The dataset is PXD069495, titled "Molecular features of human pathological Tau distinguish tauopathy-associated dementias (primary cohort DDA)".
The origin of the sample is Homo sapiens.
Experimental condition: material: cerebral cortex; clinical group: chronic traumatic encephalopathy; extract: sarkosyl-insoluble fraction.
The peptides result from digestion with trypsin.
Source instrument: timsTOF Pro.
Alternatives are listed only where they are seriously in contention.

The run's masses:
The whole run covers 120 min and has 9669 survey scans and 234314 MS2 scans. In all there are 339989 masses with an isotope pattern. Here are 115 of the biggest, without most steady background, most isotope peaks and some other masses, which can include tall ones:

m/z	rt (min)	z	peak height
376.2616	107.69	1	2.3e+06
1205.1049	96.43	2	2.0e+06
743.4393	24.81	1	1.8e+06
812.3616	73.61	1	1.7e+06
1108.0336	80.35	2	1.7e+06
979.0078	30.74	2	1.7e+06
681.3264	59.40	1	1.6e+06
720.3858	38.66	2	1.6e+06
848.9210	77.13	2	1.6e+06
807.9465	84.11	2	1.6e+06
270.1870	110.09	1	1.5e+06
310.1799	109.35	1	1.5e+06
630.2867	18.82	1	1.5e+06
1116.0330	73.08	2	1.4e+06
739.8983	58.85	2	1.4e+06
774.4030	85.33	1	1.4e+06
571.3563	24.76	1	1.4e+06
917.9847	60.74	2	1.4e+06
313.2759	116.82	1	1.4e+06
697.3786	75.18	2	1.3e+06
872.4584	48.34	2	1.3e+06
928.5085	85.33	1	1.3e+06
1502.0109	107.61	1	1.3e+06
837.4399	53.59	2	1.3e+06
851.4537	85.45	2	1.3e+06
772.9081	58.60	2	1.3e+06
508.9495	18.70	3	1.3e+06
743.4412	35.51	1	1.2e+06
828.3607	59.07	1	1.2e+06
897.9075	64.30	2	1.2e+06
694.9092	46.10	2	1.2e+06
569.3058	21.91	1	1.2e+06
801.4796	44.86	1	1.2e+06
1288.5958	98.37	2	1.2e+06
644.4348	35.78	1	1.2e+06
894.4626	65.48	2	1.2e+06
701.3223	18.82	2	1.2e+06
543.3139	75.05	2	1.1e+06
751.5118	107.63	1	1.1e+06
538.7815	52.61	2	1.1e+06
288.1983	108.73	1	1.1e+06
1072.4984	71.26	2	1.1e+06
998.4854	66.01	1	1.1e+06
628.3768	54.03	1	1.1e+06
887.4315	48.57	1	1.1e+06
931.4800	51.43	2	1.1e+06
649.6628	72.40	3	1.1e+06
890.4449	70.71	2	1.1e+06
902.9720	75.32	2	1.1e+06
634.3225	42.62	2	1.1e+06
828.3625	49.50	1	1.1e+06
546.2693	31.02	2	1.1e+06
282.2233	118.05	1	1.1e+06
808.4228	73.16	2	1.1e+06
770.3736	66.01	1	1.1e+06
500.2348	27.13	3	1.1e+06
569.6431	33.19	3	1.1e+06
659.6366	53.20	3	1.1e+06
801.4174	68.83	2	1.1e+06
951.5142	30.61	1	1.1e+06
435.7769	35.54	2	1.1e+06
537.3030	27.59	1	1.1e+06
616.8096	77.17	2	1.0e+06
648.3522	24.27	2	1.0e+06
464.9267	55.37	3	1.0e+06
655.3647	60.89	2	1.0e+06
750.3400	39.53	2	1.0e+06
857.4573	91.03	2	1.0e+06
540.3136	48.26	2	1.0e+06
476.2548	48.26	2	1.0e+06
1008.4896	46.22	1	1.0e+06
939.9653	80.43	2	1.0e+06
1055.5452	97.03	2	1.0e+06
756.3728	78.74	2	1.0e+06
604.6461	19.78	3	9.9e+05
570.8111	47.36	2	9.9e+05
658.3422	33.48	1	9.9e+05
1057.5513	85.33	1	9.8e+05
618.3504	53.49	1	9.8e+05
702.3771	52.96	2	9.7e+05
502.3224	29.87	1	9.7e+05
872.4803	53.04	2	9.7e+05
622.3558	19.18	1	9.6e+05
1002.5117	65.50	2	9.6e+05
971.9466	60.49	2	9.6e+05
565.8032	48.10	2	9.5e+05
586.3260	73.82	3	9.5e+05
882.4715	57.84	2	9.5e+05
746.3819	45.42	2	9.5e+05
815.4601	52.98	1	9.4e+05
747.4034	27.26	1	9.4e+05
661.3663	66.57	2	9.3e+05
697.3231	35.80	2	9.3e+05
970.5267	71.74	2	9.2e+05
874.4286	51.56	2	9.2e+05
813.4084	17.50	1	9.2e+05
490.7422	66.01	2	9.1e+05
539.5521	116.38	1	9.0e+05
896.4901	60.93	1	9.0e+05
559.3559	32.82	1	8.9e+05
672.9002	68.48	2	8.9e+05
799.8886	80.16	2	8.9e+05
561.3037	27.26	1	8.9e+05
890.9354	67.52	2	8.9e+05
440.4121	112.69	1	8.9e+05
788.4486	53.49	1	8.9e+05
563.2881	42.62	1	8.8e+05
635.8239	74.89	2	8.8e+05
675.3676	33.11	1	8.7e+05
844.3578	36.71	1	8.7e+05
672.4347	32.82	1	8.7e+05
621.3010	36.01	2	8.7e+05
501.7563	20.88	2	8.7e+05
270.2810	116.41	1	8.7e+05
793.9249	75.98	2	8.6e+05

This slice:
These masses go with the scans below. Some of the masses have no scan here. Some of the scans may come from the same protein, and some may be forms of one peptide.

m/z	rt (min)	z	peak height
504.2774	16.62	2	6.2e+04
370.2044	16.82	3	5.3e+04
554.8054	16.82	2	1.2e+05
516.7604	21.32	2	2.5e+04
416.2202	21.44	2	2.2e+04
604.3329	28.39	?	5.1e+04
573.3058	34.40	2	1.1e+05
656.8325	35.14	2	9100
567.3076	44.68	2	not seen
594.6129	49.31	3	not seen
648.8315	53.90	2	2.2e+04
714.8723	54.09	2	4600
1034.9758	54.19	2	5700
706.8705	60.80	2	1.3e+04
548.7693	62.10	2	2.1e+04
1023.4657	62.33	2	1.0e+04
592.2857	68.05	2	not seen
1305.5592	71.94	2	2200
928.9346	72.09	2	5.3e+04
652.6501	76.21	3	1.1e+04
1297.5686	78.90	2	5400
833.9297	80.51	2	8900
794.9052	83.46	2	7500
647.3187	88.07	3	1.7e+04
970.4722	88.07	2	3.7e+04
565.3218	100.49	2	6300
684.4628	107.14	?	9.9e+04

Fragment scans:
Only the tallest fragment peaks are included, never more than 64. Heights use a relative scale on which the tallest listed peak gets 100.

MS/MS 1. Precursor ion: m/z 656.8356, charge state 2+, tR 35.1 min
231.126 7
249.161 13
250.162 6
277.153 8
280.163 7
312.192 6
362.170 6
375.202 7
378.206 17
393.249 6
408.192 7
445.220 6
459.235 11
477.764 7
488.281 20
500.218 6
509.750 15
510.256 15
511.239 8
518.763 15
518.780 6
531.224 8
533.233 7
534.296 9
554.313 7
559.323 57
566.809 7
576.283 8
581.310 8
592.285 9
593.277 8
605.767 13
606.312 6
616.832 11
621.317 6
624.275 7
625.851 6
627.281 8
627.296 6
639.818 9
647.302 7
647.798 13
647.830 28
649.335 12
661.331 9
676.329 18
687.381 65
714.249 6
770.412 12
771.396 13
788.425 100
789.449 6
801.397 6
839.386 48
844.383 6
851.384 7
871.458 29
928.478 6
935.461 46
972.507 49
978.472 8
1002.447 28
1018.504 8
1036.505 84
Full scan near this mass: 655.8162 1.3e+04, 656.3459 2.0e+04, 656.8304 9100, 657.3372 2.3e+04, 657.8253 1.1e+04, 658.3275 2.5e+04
Peak assignments:
mz,ion
249.161,a2
277.153,b2
280.163,y5^2
375.202,y3
378.206,b3
459.235,y8-H2O^2
488.281,y4
509.750,y9-H2O^2
510.256,y9-H2O^2 isotope
518.763,y9^2
559.323,y5
647.830,precursor-H2O^2
687.381,y6
770.412,y7-H2O
771.396,y7-NH3
788.425,y7
871.458,y8-CH4SO
935.461,y8
972.507,y9-CH4SO
1018.504,y9-H2O
1036.505,y9
Call: YLTM[Oxidation]TQALEAR (prob. 0.99)

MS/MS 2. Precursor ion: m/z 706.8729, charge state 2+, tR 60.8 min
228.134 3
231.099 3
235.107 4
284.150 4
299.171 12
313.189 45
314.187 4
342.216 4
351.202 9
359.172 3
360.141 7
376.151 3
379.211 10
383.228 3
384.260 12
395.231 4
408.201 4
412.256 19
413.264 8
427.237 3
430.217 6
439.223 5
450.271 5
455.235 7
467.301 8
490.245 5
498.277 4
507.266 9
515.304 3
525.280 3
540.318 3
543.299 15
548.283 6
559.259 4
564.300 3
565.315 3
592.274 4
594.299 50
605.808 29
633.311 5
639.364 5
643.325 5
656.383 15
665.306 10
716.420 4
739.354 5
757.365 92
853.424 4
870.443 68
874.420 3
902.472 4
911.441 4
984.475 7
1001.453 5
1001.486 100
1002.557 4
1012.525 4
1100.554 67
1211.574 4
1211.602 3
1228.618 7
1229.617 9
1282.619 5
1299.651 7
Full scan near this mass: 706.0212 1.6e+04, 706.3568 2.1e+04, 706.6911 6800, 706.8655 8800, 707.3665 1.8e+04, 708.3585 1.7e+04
Peak assignments:
mz,ion
228.134,int QV
299.171,int AQV
313.189,b3
379.211,y3
384.260,a4
395.231,b4-NH3
412.256,b4
490.245,y4-NH3
507.266,y4
515.304,a5
525.280,b5-H2O
543.299,b5
594.299,y5
605.808,y10-H2O^2
639.364,b6-NH3
656.383,b6
739.354,y6-H2O
757.365,y6
853.424,y7-NH3
870.443,y7
984.475,y8-NH3
1001.486,y8
1100.554,y9
1211.574,y10-NH3
1228.618,y10
1229.617,y10 isotope
1282.619,y11-NH3
1299.651,y11
Call: IAQVMLYSQGFR (prob. 0.99)

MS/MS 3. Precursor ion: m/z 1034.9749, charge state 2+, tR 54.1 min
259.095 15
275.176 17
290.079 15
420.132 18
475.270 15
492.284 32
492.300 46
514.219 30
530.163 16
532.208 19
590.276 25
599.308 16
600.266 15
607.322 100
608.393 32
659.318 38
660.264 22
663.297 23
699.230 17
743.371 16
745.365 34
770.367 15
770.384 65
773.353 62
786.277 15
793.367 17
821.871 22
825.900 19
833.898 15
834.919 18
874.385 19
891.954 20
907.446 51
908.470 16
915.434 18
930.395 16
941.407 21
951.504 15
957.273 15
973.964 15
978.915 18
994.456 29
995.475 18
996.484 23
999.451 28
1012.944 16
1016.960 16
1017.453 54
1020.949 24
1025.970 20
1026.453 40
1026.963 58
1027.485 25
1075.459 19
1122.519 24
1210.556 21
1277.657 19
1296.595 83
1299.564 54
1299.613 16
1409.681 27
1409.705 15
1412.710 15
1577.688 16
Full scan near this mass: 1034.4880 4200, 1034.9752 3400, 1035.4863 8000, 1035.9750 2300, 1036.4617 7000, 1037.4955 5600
Peak assignments:
mz,ion
290.079,int C[Propionamide]D
475.270,y4-NH3
492.300,y4
532.208,b4
607.322,y5
660.264,b5
770.384,y6
773.353,b6
833.898,y14^2
907.446,y7
930.395,b8-NH3
1025.970,precursor-H2O^2
1026.453,precursor-NH3^2
1026.963,precursor-NH3^2 isotope
1075.459,b9
1122.519,y9
1296.595,y11
1299.564,b11
1409.681,y12
Call: LC[Propionamide]DEQLSSQSHYDFGLR (prob. 0.99)

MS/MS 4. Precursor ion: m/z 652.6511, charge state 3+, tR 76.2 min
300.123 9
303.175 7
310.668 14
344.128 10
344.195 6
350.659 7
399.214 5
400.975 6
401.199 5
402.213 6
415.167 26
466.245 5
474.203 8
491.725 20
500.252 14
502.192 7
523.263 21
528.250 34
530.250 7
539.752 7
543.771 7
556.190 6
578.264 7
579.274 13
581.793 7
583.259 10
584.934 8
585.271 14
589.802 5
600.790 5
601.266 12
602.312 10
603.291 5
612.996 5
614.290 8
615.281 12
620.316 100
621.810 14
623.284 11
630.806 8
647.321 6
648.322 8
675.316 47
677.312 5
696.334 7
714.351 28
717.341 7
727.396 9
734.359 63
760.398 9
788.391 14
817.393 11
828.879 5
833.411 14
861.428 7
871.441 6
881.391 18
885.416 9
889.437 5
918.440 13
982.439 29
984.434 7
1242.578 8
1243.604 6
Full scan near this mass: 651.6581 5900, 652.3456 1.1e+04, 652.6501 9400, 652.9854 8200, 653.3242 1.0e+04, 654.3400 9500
Peak assignments:
mz,ion
303.175,y3
344.128,int PDM
415.167,int PDMA
466.245,y4
491.725,y9^2
523.263,y5
528.250,int PDMAI
539.752,y10-NH3^2
583.259,b6-H2O
589.802,y11-CH4SO^2
601.266,b6
603.291,y6-NH3
620.316,y6
621.810,y11^2
675.316,int PDMAIF
696.334,b7-H2O
714.351,b7
717.341,y7-NH3
734.359,y7
817.393,y8-CH4SO
861.428,b8
881.391,y8
885.416,y16^2
918.440,y9-CH4SO
982.439,y9
1242.578,y11
Call: VSPDMAIFITM[Oxidation]NPGYAGR (prob. 0.99)

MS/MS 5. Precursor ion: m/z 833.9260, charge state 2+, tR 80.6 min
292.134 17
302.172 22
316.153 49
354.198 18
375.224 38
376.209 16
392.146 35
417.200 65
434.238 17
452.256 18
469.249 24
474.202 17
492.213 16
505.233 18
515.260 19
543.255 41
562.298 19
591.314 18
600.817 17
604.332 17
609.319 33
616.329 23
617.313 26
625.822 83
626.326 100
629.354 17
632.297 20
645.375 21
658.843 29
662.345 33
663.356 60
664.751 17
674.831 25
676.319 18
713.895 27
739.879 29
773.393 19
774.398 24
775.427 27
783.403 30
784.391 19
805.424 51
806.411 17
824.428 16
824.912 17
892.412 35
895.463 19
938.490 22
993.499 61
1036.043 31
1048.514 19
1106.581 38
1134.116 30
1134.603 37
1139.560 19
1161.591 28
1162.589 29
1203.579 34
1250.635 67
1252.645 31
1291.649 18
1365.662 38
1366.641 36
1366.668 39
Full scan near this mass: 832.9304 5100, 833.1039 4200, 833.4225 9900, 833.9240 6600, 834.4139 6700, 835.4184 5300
Peak assignments:
mz,ion
302.172,b3
375.224,y3
417.200,b4
617.313,y10-NH3^2
625.822,y10^2
626.326,y10^2 isotope
662.345,y5
674.831,y11-NH3^2
739.879,y12^2
774.398,y13-H2O^2
775.427,y6
783.403,y13^2
824.912,precursor-H2O^2
892.412,b8
938.490,y7
1250.635,y10
1365.662,y11
1366.668,y11 isotope
Call: TSIDPNTYITWIDK (prob. 0.99)

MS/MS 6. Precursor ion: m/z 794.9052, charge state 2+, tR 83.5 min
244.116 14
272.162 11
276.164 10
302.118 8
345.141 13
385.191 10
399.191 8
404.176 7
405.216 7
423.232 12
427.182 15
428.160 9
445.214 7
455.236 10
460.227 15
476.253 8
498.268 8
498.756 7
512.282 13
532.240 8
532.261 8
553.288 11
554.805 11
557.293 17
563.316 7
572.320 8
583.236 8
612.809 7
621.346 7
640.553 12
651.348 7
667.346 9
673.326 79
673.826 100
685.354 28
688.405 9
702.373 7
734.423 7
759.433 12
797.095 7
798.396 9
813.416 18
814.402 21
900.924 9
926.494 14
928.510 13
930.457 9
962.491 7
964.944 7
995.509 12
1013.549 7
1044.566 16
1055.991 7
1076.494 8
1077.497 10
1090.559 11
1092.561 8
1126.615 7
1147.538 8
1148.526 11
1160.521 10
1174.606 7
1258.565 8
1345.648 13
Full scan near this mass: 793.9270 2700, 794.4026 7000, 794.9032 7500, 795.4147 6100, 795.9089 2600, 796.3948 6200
Peak assignments:
mz,ion
345.141,b3
427.182,b4-NH3
557.293,b5
667.346,b6-H2O
685.354,b6
813.416,b7
926.494,b8
995.509,b9-H2O
1126.615,b10
Call: QTDVLQQLSIQMAN (prob. 0.80); or something unlisted (prob. 0.20)

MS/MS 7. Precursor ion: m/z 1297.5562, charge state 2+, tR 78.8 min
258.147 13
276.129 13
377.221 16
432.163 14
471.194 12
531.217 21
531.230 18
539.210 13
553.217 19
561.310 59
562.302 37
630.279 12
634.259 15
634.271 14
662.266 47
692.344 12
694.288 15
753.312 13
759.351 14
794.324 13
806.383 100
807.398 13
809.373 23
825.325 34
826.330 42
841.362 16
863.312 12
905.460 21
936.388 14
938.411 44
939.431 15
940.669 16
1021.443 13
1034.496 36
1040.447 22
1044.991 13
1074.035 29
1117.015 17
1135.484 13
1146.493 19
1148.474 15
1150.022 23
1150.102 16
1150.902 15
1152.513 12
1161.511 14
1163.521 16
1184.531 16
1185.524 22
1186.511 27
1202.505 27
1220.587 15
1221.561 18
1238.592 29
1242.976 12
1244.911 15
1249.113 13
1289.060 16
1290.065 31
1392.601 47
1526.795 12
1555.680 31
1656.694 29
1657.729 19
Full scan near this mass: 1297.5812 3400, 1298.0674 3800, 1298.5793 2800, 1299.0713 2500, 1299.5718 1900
Peak assignments:
mz,ion
258.147,y2-H2O
531.217,b4
561.310,y4
634.271,a5
662.266,b5
692.344,y5
806.383,y7
825.325,b6
905.460,y8
938.411,b7
1021.443,b8-H2O
1034.496,y9
1146.493,y10-NH3
1152.513,y20-NH3^2
1163.521,y10
1184.531,b9-H2O
1202.505,b9
1289.060,precursor-NH3^2
1392.601,y13
1555.680,y14
1656.694,y15
Call: VC[Propionamide]QEMYLTYGDGEEVGGMWVEK (prob. 0.90)

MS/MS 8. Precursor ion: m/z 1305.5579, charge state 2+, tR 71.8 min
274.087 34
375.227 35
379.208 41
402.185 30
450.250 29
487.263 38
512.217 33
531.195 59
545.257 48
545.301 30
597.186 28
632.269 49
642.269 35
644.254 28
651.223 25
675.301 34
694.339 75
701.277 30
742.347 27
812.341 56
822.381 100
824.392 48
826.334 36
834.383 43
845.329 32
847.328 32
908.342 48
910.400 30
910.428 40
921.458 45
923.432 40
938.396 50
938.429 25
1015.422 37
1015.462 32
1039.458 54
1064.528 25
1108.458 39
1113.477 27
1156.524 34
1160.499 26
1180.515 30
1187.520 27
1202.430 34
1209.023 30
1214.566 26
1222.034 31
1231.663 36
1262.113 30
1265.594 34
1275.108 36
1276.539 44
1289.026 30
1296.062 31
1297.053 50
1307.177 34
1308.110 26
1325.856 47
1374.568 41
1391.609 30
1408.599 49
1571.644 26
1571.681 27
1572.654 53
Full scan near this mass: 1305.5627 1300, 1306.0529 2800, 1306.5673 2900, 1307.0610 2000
Compared with scan 7, this peptide measures about 16.00 Da heavier. Shared peaks include that scan's b7. Shifted by that mass: that scan's y7 to 822.381, y8 to 921.458, y13 to 1408.599, y14 to 1571.681.
Peak assignments:
mz,ion
375.227,y3
402.185,b3
644.254,b5-H2O
822.381,y7
921.458,y8
938.396,b7
1039.458,b8
1160.499,y20-NH3^2
1297.053,precursor-NH3^2
1374.568,b11
1408.599,y13
1571.681,y14
Call: VC[Propionamide]QEMYLTYGDGEEVGGM[Oxidation]WVEK (prob. 0.90)

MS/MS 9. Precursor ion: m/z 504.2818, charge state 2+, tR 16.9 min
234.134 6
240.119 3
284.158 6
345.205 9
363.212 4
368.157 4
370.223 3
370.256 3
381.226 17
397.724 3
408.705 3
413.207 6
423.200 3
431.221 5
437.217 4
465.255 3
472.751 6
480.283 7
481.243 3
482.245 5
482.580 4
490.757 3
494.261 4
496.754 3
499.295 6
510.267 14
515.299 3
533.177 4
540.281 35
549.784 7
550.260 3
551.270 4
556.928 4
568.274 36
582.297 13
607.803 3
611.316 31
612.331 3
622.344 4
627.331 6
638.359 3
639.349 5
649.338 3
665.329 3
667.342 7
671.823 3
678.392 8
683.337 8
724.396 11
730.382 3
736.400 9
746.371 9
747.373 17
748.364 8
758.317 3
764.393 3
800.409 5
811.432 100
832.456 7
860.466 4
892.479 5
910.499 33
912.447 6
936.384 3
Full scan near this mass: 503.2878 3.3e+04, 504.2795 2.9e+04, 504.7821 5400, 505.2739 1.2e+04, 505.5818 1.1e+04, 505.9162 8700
Peak assignments:
mz,ion
284.158,b3
363.212,y3-H2O
368.157,int TEH
381.226,y3
431.221,b8^2
480.283,b5-H2O
481.243,int ITEH
510.267,y4
611.316,y5
627.331,b6
724.396,y6
736.400,a7
746.371,b7-H2O
764.393,b7
811.432,y7
892.479,y8-H2O
910.499,y8
Call: PVSITEHPK (prob. 0.99)

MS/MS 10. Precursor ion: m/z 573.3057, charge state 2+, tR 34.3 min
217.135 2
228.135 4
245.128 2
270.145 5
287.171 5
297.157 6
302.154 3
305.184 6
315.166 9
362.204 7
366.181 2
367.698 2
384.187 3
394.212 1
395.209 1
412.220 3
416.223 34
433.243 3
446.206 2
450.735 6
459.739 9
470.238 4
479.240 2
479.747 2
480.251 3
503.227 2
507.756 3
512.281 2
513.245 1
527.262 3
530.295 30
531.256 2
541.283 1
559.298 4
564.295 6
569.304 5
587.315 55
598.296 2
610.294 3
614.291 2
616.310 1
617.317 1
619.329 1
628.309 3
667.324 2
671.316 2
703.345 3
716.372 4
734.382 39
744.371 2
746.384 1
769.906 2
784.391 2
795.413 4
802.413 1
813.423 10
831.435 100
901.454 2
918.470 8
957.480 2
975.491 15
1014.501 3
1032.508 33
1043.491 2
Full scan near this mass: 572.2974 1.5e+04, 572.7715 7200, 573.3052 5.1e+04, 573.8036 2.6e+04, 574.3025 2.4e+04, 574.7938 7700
Peak assignments:
mz,ion
217.135,int PF-CO
228.135,b3
245.128,int PF
287.171,y3-H2O
297.157,b4-H2O
305.184,y3
315.166,b4
362.204,y4
367.698,y8^2
384.187,int PAGTG
394.212,b5-H2O
412.220,b5
416.223,y9^2
433.243,y5
450.735,y10-H2O^2
459.739,y10^2
470.238,int PFGPA
479.240,y11-H2O^2
507.756,y12-H2O^2
512.281,y6-H2O
527.262,int PFGPAG
530.295,y6
541.283,b6-H2O
564.295,precursor-H2O^2
569.304,y7-H2O
587.315,y7
598.296,b7-H2O
616.310,b7
716.372,y8-H2O
734.382,y8
784.391,b9
813.423,y9-H2O
831.435,y9
901.454,y10-NH3
918.470,y10
957.480,y11-H2O
975.491,y11
1014.501,y12-H2O
1032.508,y12
Call: LGGSPFGPAGTGK (prob. 0.99)

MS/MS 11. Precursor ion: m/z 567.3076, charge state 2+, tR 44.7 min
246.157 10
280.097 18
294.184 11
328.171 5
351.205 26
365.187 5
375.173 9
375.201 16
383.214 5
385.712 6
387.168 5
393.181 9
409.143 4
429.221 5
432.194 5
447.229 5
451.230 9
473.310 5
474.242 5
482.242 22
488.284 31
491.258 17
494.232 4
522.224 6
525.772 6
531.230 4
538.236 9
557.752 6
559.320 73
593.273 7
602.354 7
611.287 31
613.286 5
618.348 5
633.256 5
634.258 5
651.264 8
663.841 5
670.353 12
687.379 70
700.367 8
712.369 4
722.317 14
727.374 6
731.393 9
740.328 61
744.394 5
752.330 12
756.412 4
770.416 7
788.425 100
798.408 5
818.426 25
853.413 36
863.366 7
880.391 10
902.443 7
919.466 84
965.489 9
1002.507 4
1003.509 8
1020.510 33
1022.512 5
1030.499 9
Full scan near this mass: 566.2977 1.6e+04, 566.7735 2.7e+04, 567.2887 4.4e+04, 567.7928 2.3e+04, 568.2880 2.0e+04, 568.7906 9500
Against scan 1, the neutral mass is about 179.06 Da lighter. The peaks in common include scan 1's y3, y4, y5, y6 and y7.
Peak assignments:
mz,ion
246.157,y2
328.171,b3-H2O
375.201,y3
385.712,y7-H2O^2
429.221,b4-H2O
432.194,int MTQA
447.229,b4
451.230,y8-H2O^2
488.284,y4
559.320,y5
670.353,y6-NH3
687.379,y6
770.416,y7-H2O
788.425,y7
902.443,y8-NH3
919.466,y8
1002.507,y9-H2O
1020.510,y9
Call: LTMTQALEAR (prob. 0.99)

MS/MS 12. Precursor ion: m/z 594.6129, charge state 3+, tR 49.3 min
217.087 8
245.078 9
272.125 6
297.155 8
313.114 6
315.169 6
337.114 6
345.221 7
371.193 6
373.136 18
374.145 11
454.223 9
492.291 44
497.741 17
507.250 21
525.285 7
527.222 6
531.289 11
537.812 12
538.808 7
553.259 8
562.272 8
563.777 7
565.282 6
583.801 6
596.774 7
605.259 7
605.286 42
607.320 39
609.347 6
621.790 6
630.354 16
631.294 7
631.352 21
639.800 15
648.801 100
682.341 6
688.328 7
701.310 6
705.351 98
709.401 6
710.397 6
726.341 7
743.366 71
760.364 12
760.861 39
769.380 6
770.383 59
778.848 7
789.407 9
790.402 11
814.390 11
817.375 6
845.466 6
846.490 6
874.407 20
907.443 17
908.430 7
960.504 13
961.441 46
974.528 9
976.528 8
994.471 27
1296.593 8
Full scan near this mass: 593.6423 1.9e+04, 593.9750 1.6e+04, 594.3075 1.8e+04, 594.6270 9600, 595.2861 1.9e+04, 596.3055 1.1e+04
Relative to scan 3, this peptide measures about 287.12 Da lighter. Recurring here: that scan's y4, y5, y6, y7 and y11. Moved by the same mass: scan 3's b5 to 373.136 (b3 here).
Peak assignments:
mz,ion
245.078,b2
345.221,y3
371.193,int EQL
373.136,b3
454.223,y7^2
492.291,y4
497.741,y8^2
553.259,y9-NH3^2
596.774,y10-NH3^2
605.286,y10^2
607.320,y5
639.800,y11-H2O^2
648.801,y11^2
705.351,y12^2
760.364,y13-H2O^2
760.861,y13-NH3^2
769.380,y13^2
770.383,y6
907.443,y7
994.471,y8
1296.593,y11
Call: DEQLSSQSHYDFGLR (prob. 0.99)

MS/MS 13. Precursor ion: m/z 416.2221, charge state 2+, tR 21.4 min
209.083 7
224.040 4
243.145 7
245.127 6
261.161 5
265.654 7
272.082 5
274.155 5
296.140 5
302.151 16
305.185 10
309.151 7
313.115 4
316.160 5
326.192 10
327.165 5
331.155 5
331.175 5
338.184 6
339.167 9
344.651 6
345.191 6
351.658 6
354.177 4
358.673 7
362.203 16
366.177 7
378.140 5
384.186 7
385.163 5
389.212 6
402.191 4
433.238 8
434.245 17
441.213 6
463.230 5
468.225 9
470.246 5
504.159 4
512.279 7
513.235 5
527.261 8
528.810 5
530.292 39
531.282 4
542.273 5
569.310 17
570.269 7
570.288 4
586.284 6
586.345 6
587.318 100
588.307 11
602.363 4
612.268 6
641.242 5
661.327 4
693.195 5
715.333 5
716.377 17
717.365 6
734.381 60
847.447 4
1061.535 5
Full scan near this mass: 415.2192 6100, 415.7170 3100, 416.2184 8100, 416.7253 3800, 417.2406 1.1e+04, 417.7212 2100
Compared with scan 10, this peptide measures about 314.17 Da lighter. Recurring here: scan 10's y3, y4, y5, y6, y7 and y8. Shifted by that mass: scan 10's b7 to 302.151 (b3 here).
Peak assignments:
mz,ion
245.127,b2
265.654,y6^2
274.155,a3
302.151,b3
305.185,y3
327.165,int PAGT
362.203,y4
384.186,int PAGTG
433.238,y5
470.246,b5
512.279,y6-H2O
527.261,b6
530.292,y6
569.310,y7-H2O
570.288,y7-NH3
587.318,y7
716.377,y8-H2O
717.365,y8-NH3
734.381,y8
Call: PFGPAGTGK (prob. 0.99)

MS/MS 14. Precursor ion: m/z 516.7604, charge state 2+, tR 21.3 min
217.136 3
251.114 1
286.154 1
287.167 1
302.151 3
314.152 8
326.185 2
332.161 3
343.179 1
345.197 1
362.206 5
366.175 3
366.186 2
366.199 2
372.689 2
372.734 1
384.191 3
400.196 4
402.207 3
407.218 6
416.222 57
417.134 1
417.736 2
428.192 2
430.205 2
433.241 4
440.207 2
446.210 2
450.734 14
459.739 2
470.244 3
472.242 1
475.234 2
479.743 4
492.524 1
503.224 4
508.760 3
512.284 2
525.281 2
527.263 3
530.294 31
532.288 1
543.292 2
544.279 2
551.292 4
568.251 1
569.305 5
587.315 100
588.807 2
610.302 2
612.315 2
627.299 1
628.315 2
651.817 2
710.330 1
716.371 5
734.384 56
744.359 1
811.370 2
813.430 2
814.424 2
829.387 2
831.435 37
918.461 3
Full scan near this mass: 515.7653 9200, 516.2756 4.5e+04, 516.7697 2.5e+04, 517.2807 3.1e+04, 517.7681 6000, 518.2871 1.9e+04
Against scan 10, this peptide measures about 113.09 Da lighter. Shared peaks include scan 10's y5, y6, y7, y8, y9, y9^2, y10 and y10^2. Shifted by that mass: scan 10's b7 to 503.224 (b6 here).
Peak assignments:
mz,ion
302.151,int PFG
314.152,int SPF-H2O
332.161,int SPF
362.206,y4
384.191,int PAGTG
407.218,y9-H2O^2
416.222,y9^2
428.192,b5-H2O
433.241,y5
450.734,y10-H2O^2
459.739,y10^2
470.244,int PFGPA
475.234,a6
503.224,b6
512.284,y6-H2O
527.263,int PFGPAG
530.294,y6
569.305,y7-H2O
587.315,y7
710.330,b9-H2O
716.371,y8-H2O
734.384,y8
811.370,b10-H2O
813.430,y9-H2O
829.387,b10
831.435,y9
918.461,y10
Call: GGSPFGPAGTGK (prob. 0.99)

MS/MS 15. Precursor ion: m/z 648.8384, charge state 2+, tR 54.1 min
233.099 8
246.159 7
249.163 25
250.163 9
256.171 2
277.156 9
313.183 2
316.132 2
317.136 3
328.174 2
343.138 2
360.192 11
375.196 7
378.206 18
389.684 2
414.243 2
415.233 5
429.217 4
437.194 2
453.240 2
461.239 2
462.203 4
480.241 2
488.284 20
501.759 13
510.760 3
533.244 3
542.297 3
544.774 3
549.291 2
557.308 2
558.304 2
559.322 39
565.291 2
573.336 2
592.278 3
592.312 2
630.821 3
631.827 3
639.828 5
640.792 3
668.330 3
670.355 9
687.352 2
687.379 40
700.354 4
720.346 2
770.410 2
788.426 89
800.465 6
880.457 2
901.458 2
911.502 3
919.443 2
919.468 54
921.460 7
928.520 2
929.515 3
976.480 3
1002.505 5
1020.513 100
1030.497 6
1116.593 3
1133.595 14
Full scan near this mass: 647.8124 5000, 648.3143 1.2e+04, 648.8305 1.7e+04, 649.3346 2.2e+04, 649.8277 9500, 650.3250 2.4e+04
Against scan 1, the neutral mass is about 15.99 Da lighter. Shared peaks include that scan's b2, b3, y3, y4, y5, y6 and y7. Moved by the same mass, divided by the ion's charge: that scan's y8 to 919.468, y9 to 1020.513, y9^2 to 510.760.
Peak assignments:
mz,ion
246.159,y2
249.163,a2
277.156,b2
360.192,b3-H2O
375.196,y3
378.206,b3
462.203,int TMTQ
488.284,y4
501.759,y9-H2O^2
510.760,y9^2
542.297,y5-NH3
558.304,y10-H2O^2
559.322,y5
592.278,b5-H2O
639.828,precursor-H2O^2
670.355,y6-NH3
687.379,y6
720.346,b6-H2O
770.410,y7-H2O
788.426,y7
901.458,y8-H2O
919.468,y8
1002.505,y9-H2O
1020.513,y9
1116.593,y10-NH3
1133.595,y10
Call: YLTMTQALEAR (prob. 0.99)

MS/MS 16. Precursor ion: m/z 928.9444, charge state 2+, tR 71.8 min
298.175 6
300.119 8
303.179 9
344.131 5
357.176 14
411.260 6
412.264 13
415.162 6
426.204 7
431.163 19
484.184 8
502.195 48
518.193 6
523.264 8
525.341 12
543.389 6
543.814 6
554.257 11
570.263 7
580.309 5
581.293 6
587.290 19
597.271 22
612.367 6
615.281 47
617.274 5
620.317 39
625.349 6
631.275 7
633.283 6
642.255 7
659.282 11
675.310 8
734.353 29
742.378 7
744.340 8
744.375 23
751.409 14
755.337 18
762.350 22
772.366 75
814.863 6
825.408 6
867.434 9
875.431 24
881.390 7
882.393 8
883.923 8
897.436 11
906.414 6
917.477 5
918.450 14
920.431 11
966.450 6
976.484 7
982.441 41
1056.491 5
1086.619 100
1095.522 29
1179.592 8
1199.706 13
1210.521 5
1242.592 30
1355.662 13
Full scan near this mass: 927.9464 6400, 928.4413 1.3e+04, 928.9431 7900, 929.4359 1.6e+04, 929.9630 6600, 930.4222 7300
Relative to scan 4, this peptide measures about 99.06 Da lighter. Recurring here: that scan's y3, y5, y6, y7, y8, y9 and y11. Moved by the same mass: scan 4's b7 to 615.281 (b6 here).
Peak assignments:
mz,ion
300.119,b3
303.179,y3
415.162,int PDMA
431.163,b4
484.184,b5-H2O
502.195,b5
523.264,y5
597.271,b6-H2O
615.281,b6
620.317,y6
734.353,y7
744.340,b7-H2O
762.350,b7
875.431,b8
881.390,y8
920.431,precursor-NH3^2
976.484,b9
982.441,y9
1095.522,y10
1242.592,y11
1355.662,y12
Call: SPDMAIFITM[Oxidation]NPGYAGR (prob. 0.99)

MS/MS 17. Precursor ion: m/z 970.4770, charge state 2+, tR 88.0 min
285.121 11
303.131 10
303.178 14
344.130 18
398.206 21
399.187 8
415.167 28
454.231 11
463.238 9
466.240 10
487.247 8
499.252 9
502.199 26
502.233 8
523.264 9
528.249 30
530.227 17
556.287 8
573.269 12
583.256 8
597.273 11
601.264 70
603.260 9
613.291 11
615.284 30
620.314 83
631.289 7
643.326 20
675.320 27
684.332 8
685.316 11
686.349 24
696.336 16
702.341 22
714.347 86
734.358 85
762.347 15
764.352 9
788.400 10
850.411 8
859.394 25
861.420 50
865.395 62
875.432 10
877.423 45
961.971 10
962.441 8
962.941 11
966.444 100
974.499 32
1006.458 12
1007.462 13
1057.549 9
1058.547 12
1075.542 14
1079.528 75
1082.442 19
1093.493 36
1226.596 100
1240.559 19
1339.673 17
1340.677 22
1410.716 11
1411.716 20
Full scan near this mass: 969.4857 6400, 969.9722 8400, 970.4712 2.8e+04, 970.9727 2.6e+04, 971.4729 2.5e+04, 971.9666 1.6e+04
Relative to scan 4, the neutral mass is about 15.99 Da lighter. Recurring here: scan 4's b6, b7, b8, y3, y4, y5, y6 and y7. Shifted by that mass, divided by the ion's charge: that scan's y8 to 865.395, y9 to 966.444, y11 to 1226.596, y16^2 to 877.423.
Peak assignments:
mz,ion
303.178,y3
399.187,b4
415.167,int PDMA
463.238,int MAIF
466.240,y4
502.233,a5
523.264,y5
528.249,int PDMAI
530.227,b5
573.269,a6
583.256,b6-H2O
601.264,b6
620.314,y6
675.320,int PDMAIF
686.349,a7
696.336,b7-H2O
714.347,b7
734.358,y7
861.420,b8
865.395,y8
877.423,y16^2
966.444,y9
974.499,b9
1075.542,b10
1079.528,y10
1226.596,y11
1339.673,y12
1340.677,y12 isotope
1410.716,y13
Call: VSPDMAIFITMNPGYAGR (prob. 0.99)
Probably co-isolated: SQSLTNAFSFSESSFFR (2+, m/z 971.46): b3 303.131, y4 556.287, b7 702.341, y7 859.394, y8 1006.458, y9 1093.493, y10 1240.559

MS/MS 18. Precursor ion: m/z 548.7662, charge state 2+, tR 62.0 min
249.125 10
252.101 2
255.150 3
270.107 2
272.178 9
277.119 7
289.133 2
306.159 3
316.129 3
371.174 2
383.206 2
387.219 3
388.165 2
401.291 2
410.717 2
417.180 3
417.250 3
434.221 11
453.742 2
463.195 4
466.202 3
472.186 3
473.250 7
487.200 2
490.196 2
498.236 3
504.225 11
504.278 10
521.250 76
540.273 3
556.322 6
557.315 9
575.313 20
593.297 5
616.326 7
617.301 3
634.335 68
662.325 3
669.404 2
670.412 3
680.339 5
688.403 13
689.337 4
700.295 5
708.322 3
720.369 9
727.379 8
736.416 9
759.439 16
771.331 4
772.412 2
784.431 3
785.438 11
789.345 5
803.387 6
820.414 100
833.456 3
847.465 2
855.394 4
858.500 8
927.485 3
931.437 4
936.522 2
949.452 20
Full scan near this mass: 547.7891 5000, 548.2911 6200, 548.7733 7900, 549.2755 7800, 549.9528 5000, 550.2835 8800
Peak assignments:
mz,ion
249.125,a2
277.119,b2
289.133,y2-NH3
306.159,y2
316.129,int EW
410.717,y6^2
434.221,y3
463.195,b3
504.225,y4-NH3
521.250,y4
616.326,y5-H2O
617.301,y5-NH3
634.335,y5
803.387,y6-NH3
820.414,y6
931.437,y7-H2O
949.452,y7
Call: FEWLSQMR (prob. 0.99)

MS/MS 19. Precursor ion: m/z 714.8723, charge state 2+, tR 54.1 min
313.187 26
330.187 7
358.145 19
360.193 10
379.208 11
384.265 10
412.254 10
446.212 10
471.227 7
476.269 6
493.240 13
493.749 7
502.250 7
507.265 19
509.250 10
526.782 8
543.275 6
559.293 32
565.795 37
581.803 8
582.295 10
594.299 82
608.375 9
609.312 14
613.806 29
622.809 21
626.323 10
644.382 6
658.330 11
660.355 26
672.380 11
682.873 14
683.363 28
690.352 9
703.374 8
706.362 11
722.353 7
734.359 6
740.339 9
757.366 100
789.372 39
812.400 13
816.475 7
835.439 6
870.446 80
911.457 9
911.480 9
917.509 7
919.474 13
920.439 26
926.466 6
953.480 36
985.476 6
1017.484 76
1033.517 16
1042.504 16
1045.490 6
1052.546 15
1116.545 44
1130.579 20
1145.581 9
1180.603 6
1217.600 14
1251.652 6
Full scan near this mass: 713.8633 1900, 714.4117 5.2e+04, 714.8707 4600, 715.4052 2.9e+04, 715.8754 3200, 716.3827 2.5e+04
Compared with scan 2, this peptide measures about 16.00 Da heavier. The peaks in common include scan 2's b3, b4, y3, y4, y5, y6 and y7. Shifted by that mass: that scan's b5 to 559.293, b6 to 672.380, y8 to 1017.484, y9 to 1116.545.
Peak assignments:
mz,ion
313.187,b3
360.193,int VM[Oxidation]L
379.208,y3
412.254,b4
507.265,y4
509.250,y8^2
559.293,b5
594.299,y5
608.375,b6-CH4SO
613.806,y10-H2O^2
622.809,y10^2
644.382,a6
658.330,y11^2
672.380,b6
682.873,precursor-CH4SO^2
706.362,precursor-NH3^2
740.339,y6-NH3
757.366,y6
835.439,b7
870.446,y7
953.480,y8-CH4SO
1017.484,y8
1033.517,b9-NH3
1116.545,y9
1251.652,y11-CH4SO
Call: IAQVM[Oxidation]LYSQGFR (prob. 0.99)

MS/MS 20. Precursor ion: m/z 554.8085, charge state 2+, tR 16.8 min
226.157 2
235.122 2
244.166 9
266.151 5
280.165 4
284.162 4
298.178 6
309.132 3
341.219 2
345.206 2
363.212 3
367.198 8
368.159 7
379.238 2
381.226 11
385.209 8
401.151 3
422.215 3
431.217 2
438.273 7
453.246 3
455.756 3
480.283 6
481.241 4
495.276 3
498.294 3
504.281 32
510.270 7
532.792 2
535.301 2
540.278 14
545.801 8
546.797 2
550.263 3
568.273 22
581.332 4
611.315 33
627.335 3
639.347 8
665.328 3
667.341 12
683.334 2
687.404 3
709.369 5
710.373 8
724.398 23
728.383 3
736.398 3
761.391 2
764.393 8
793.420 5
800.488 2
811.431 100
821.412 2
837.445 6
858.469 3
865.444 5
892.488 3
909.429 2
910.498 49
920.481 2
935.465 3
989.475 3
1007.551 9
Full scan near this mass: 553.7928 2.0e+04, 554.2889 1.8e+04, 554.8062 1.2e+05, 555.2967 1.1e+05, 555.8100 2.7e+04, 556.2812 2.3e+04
Compared with scan 9, the neutral mass is about 101.05 Da heavier. Recurring here: scan 9's y3, y4, y5, y6, y7 and y8. Moved by the same mass: that scan's b3 to 385.209 (b4 here), b6 to 728.383 (b7 here), b7 to 865.444 (b8 here).
Peak assignments:
mz,ion
226.157,y2-H2O
235.122,int HP
244.166,y2
266.151,int PVS-H2O
280.165,b3-H2O
284.162,int PVS
298.178,b3
363.212,y3-H2O
367.198,b4-H2O
368.159,int TEH
381.226,y3
385.209,b4
431.217,int SITE
455.756,y8^2
480.283,b5-H2O
481.241,int ITEH
495.276,y9-H2O^2
498.294,b5
504.281,y9^2
510.270,y4
545.801,precursor-H2O^2
581.332,b6-H2O
611.315,y5
627.335,int PVSITE
710.373,b7-H2O
724.398,y6
728.383,b7
793.420,y7-H2O
811.431,y7
837.445,a8
865.444,b8
892.488,y8-H2O
910.498,y8
1007.551,y9
Call: TPVSITEHPK (prob. 0.99)
Probably co-isolated: C[Propionamide]PEPC[Propionamide]PPPK (2+, m/z 555.26): y3 341.219, b3 401.151, y4 438.273, y6 709.369, y8 935.465

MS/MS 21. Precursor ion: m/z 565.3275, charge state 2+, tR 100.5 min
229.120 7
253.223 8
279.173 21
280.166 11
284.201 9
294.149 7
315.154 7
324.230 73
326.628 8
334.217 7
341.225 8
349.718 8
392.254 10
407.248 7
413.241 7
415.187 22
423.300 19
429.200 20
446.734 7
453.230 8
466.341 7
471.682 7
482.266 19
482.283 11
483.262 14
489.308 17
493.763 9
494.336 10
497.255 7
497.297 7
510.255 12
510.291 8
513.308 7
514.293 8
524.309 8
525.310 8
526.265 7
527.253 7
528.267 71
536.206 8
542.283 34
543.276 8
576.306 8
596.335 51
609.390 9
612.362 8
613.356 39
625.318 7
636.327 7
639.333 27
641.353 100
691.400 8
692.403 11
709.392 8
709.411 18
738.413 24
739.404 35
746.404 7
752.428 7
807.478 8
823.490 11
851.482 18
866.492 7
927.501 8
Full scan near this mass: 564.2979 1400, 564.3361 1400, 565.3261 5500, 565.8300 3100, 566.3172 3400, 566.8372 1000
Peak assignments:
mz,ion
279.173,y2
284.201,b3
324.230,int IPL
392.254,y3
413.241,b4
415.187,int VAED
429.200,int AEDI
489.308,y4
510.255,b5-H2O
528.267,b5
613.356,a6
641.353,b6
738.413,b7
851.482,b8
Call: LVAEDIPLLF (prob. 0.99)

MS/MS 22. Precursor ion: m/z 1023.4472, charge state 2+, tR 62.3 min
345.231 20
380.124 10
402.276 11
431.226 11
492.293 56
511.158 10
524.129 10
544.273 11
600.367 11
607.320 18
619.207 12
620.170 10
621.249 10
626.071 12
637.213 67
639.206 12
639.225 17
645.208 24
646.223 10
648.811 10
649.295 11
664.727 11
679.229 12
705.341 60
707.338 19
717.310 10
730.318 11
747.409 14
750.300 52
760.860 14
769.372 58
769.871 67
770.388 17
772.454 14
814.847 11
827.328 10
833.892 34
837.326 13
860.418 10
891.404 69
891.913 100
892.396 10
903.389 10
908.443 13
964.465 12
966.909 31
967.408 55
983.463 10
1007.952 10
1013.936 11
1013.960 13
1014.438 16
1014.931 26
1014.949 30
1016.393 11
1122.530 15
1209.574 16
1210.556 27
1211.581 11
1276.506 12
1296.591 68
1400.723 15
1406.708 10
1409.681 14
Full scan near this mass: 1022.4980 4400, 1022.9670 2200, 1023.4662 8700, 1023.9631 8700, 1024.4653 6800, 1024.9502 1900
Compared with scan 3, the neutral mass is about 23.06 Da lighter. The peaks in common include scan 3's y4, y5, y6, y9, y11, y12 and y14^2. Moved by the same mass: scan 3's b5 to 637.213, b6 to 750.300, b11 to 1276.506.
Peak assignments:
mz,ion
345.231,y3
492.293,y4
524.129,int C[Trioxidation]DEQ
607.320,y5
619.207,b5-H2O
637.213,b5
648.811,y11^2
705.341,y12^2
750.300,b6
760.860,y13-NH3^2
769.372,y13^2
769.871,y13^2 isotope
770.388,y6
833.892,y14^2
837.326,b7
891.404,y15^2
891.913,y15^2 isotope
966.909,y16^2
967.408,y16^2 isotope
1014.438,precursor-H2O^2
1014.931,precursor-NH3^2
1014.949,precursor-H2O^2 isotope
1122.530,y9
1209.574,y10
1276.506,b11
1296.591,y11
1409.681,y12
Call: LC[Trioxidation]DEQLSSQSHYDFGLR (prob. 0.90)

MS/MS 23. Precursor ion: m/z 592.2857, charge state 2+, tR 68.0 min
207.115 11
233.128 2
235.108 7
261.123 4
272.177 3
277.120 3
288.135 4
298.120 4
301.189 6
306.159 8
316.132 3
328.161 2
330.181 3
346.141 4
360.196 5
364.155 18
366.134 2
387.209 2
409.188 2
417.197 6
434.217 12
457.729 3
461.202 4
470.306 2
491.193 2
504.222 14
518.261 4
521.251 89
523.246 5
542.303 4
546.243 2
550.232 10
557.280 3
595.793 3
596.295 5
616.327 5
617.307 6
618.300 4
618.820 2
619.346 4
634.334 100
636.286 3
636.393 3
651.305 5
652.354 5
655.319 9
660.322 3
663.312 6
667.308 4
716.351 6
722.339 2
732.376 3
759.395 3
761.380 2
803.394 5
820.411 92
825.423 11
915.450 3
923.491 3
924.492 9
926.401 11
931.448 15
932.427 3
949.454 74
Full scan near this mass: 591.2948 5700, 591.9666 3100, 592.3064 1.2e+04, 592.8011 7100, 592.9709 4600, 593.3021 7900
Relative to scan 18, the neutral mass is about 87.04 Da heavier. Shared peaks include that scan's y2, y3, y4, y5, y6 and y7. Moved by the same mass: scan 18's b2 to 364.155 (b3 here), b3 to 550.232 (b4 here).
Peak assignments:
mz,ion
207.115,a2
235.108,b2
277.120,int FE
288.135,int EW-CO
298.120,int EW-H2O
306.159,y2
316.132,int EW
346.141,b3-H2O
364.155,b3
417.197,y3-NH3
434.217,y3
504.222,y4-NH3
521.251,y4
550.232,b4
616.327,y5-H2O
617.307,y5-NH3
634.334,y5
663.312,b5
803.394,y6-NH3
820.411,y6
931.448,y7-H2O
932.427,y7-NH3
949.454,y7
Call: SFEWLSQMR (prob. 0.99)

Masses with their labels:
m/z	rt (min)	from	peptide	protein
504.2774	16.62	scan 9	PVSITEHPK	DYNC1H1
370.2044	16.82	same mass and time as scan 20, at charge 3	TPVSITEHPK	DYNC1H1
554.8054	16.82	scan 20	TPVSITEHPK	DYNC1H1
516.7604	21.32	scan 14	GGSPFGPAGTGK	DYNC1H1
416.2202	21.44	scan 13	PFGPAGTGK	DYNC1H1
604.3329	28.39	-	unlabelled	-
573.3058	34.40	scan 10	LGGSPFGPAGTGK	DYNC1H1
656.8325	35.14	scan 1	YLTM[Oxidation]TQALEAR	DYNC1H1
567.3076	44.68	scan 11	LTMTQALEAR	DYNC1H1
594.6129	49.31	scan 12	DEQLSSQSHYDFGLR	DYNC1H1
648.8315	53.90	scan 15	YLTMTQALEAR	DYNC1H1
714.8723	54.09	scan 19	IAQVM[Oxidation]LYSQGFR	DYNC1H1
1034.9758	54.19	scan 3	LC[Propionamide]DEQLSSQSHYDFGLR	DYNC1H1
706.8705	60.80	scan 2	IAQVMLYSQGFR	DYNC1H1
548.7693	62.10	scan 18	FEWLSQMR	DYNC1H1
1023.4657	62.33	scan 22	LC[Trioxidation]DEQLSSQSHYDFGLR	DYNC1H1
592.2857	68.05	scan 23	SFEWLSQMR	DYNC1H1
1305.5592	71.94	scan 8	VC[Propionamide]QEMYLTYGDGEEVGGM[Oxidation]WVEK	DYNC1H1
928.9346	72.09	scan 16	SPDMAIFITM[Oxidation]NPGYAGR	DYNC1H1
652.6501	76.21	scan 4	VSPDMAIFITM[Oxidation]NPGYAGR	DYNC1H1
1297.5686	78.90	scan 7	VC[Propionamide]QEMYLTYGDGEEVGGMWVEK	DYNC1H1
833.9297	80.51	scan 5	TSIDPNTYITWIDK	DYNC1H1
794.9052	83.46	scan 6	QTDVLQQLSIQMAN (uncertain)	DYNC1H1, if the peptide is right
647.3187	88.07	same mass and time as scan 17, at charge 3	VSPDMAIFITMNPGYAGR	DYNC1H1
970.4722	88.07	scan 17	VSPDMAIFITMNPGYAGR	DYNC1H1
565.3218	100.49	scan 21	LVAEDIPLLF	DYNC1H1
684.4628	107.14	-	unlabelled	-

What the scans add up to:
- Scans 1, 2, 3, 4, 5, 7, 8, 9, 10, 11, 12, 13, 14, 15, 16, 17, 18, 19, 20, 21, 22 and 23: 17 peptides of Cytoplasmic dynein 1 heavy chain 1 (DYNC1H1, Q14204). These scans cover residues 1688-1697, 1731-1744, 1835-1843, 1889-1912, 2008-2025, 2049-2060, 2075-2091, 2149-2158 and 2185-2206 of its 4646 residues. Scan 6 may belong here too.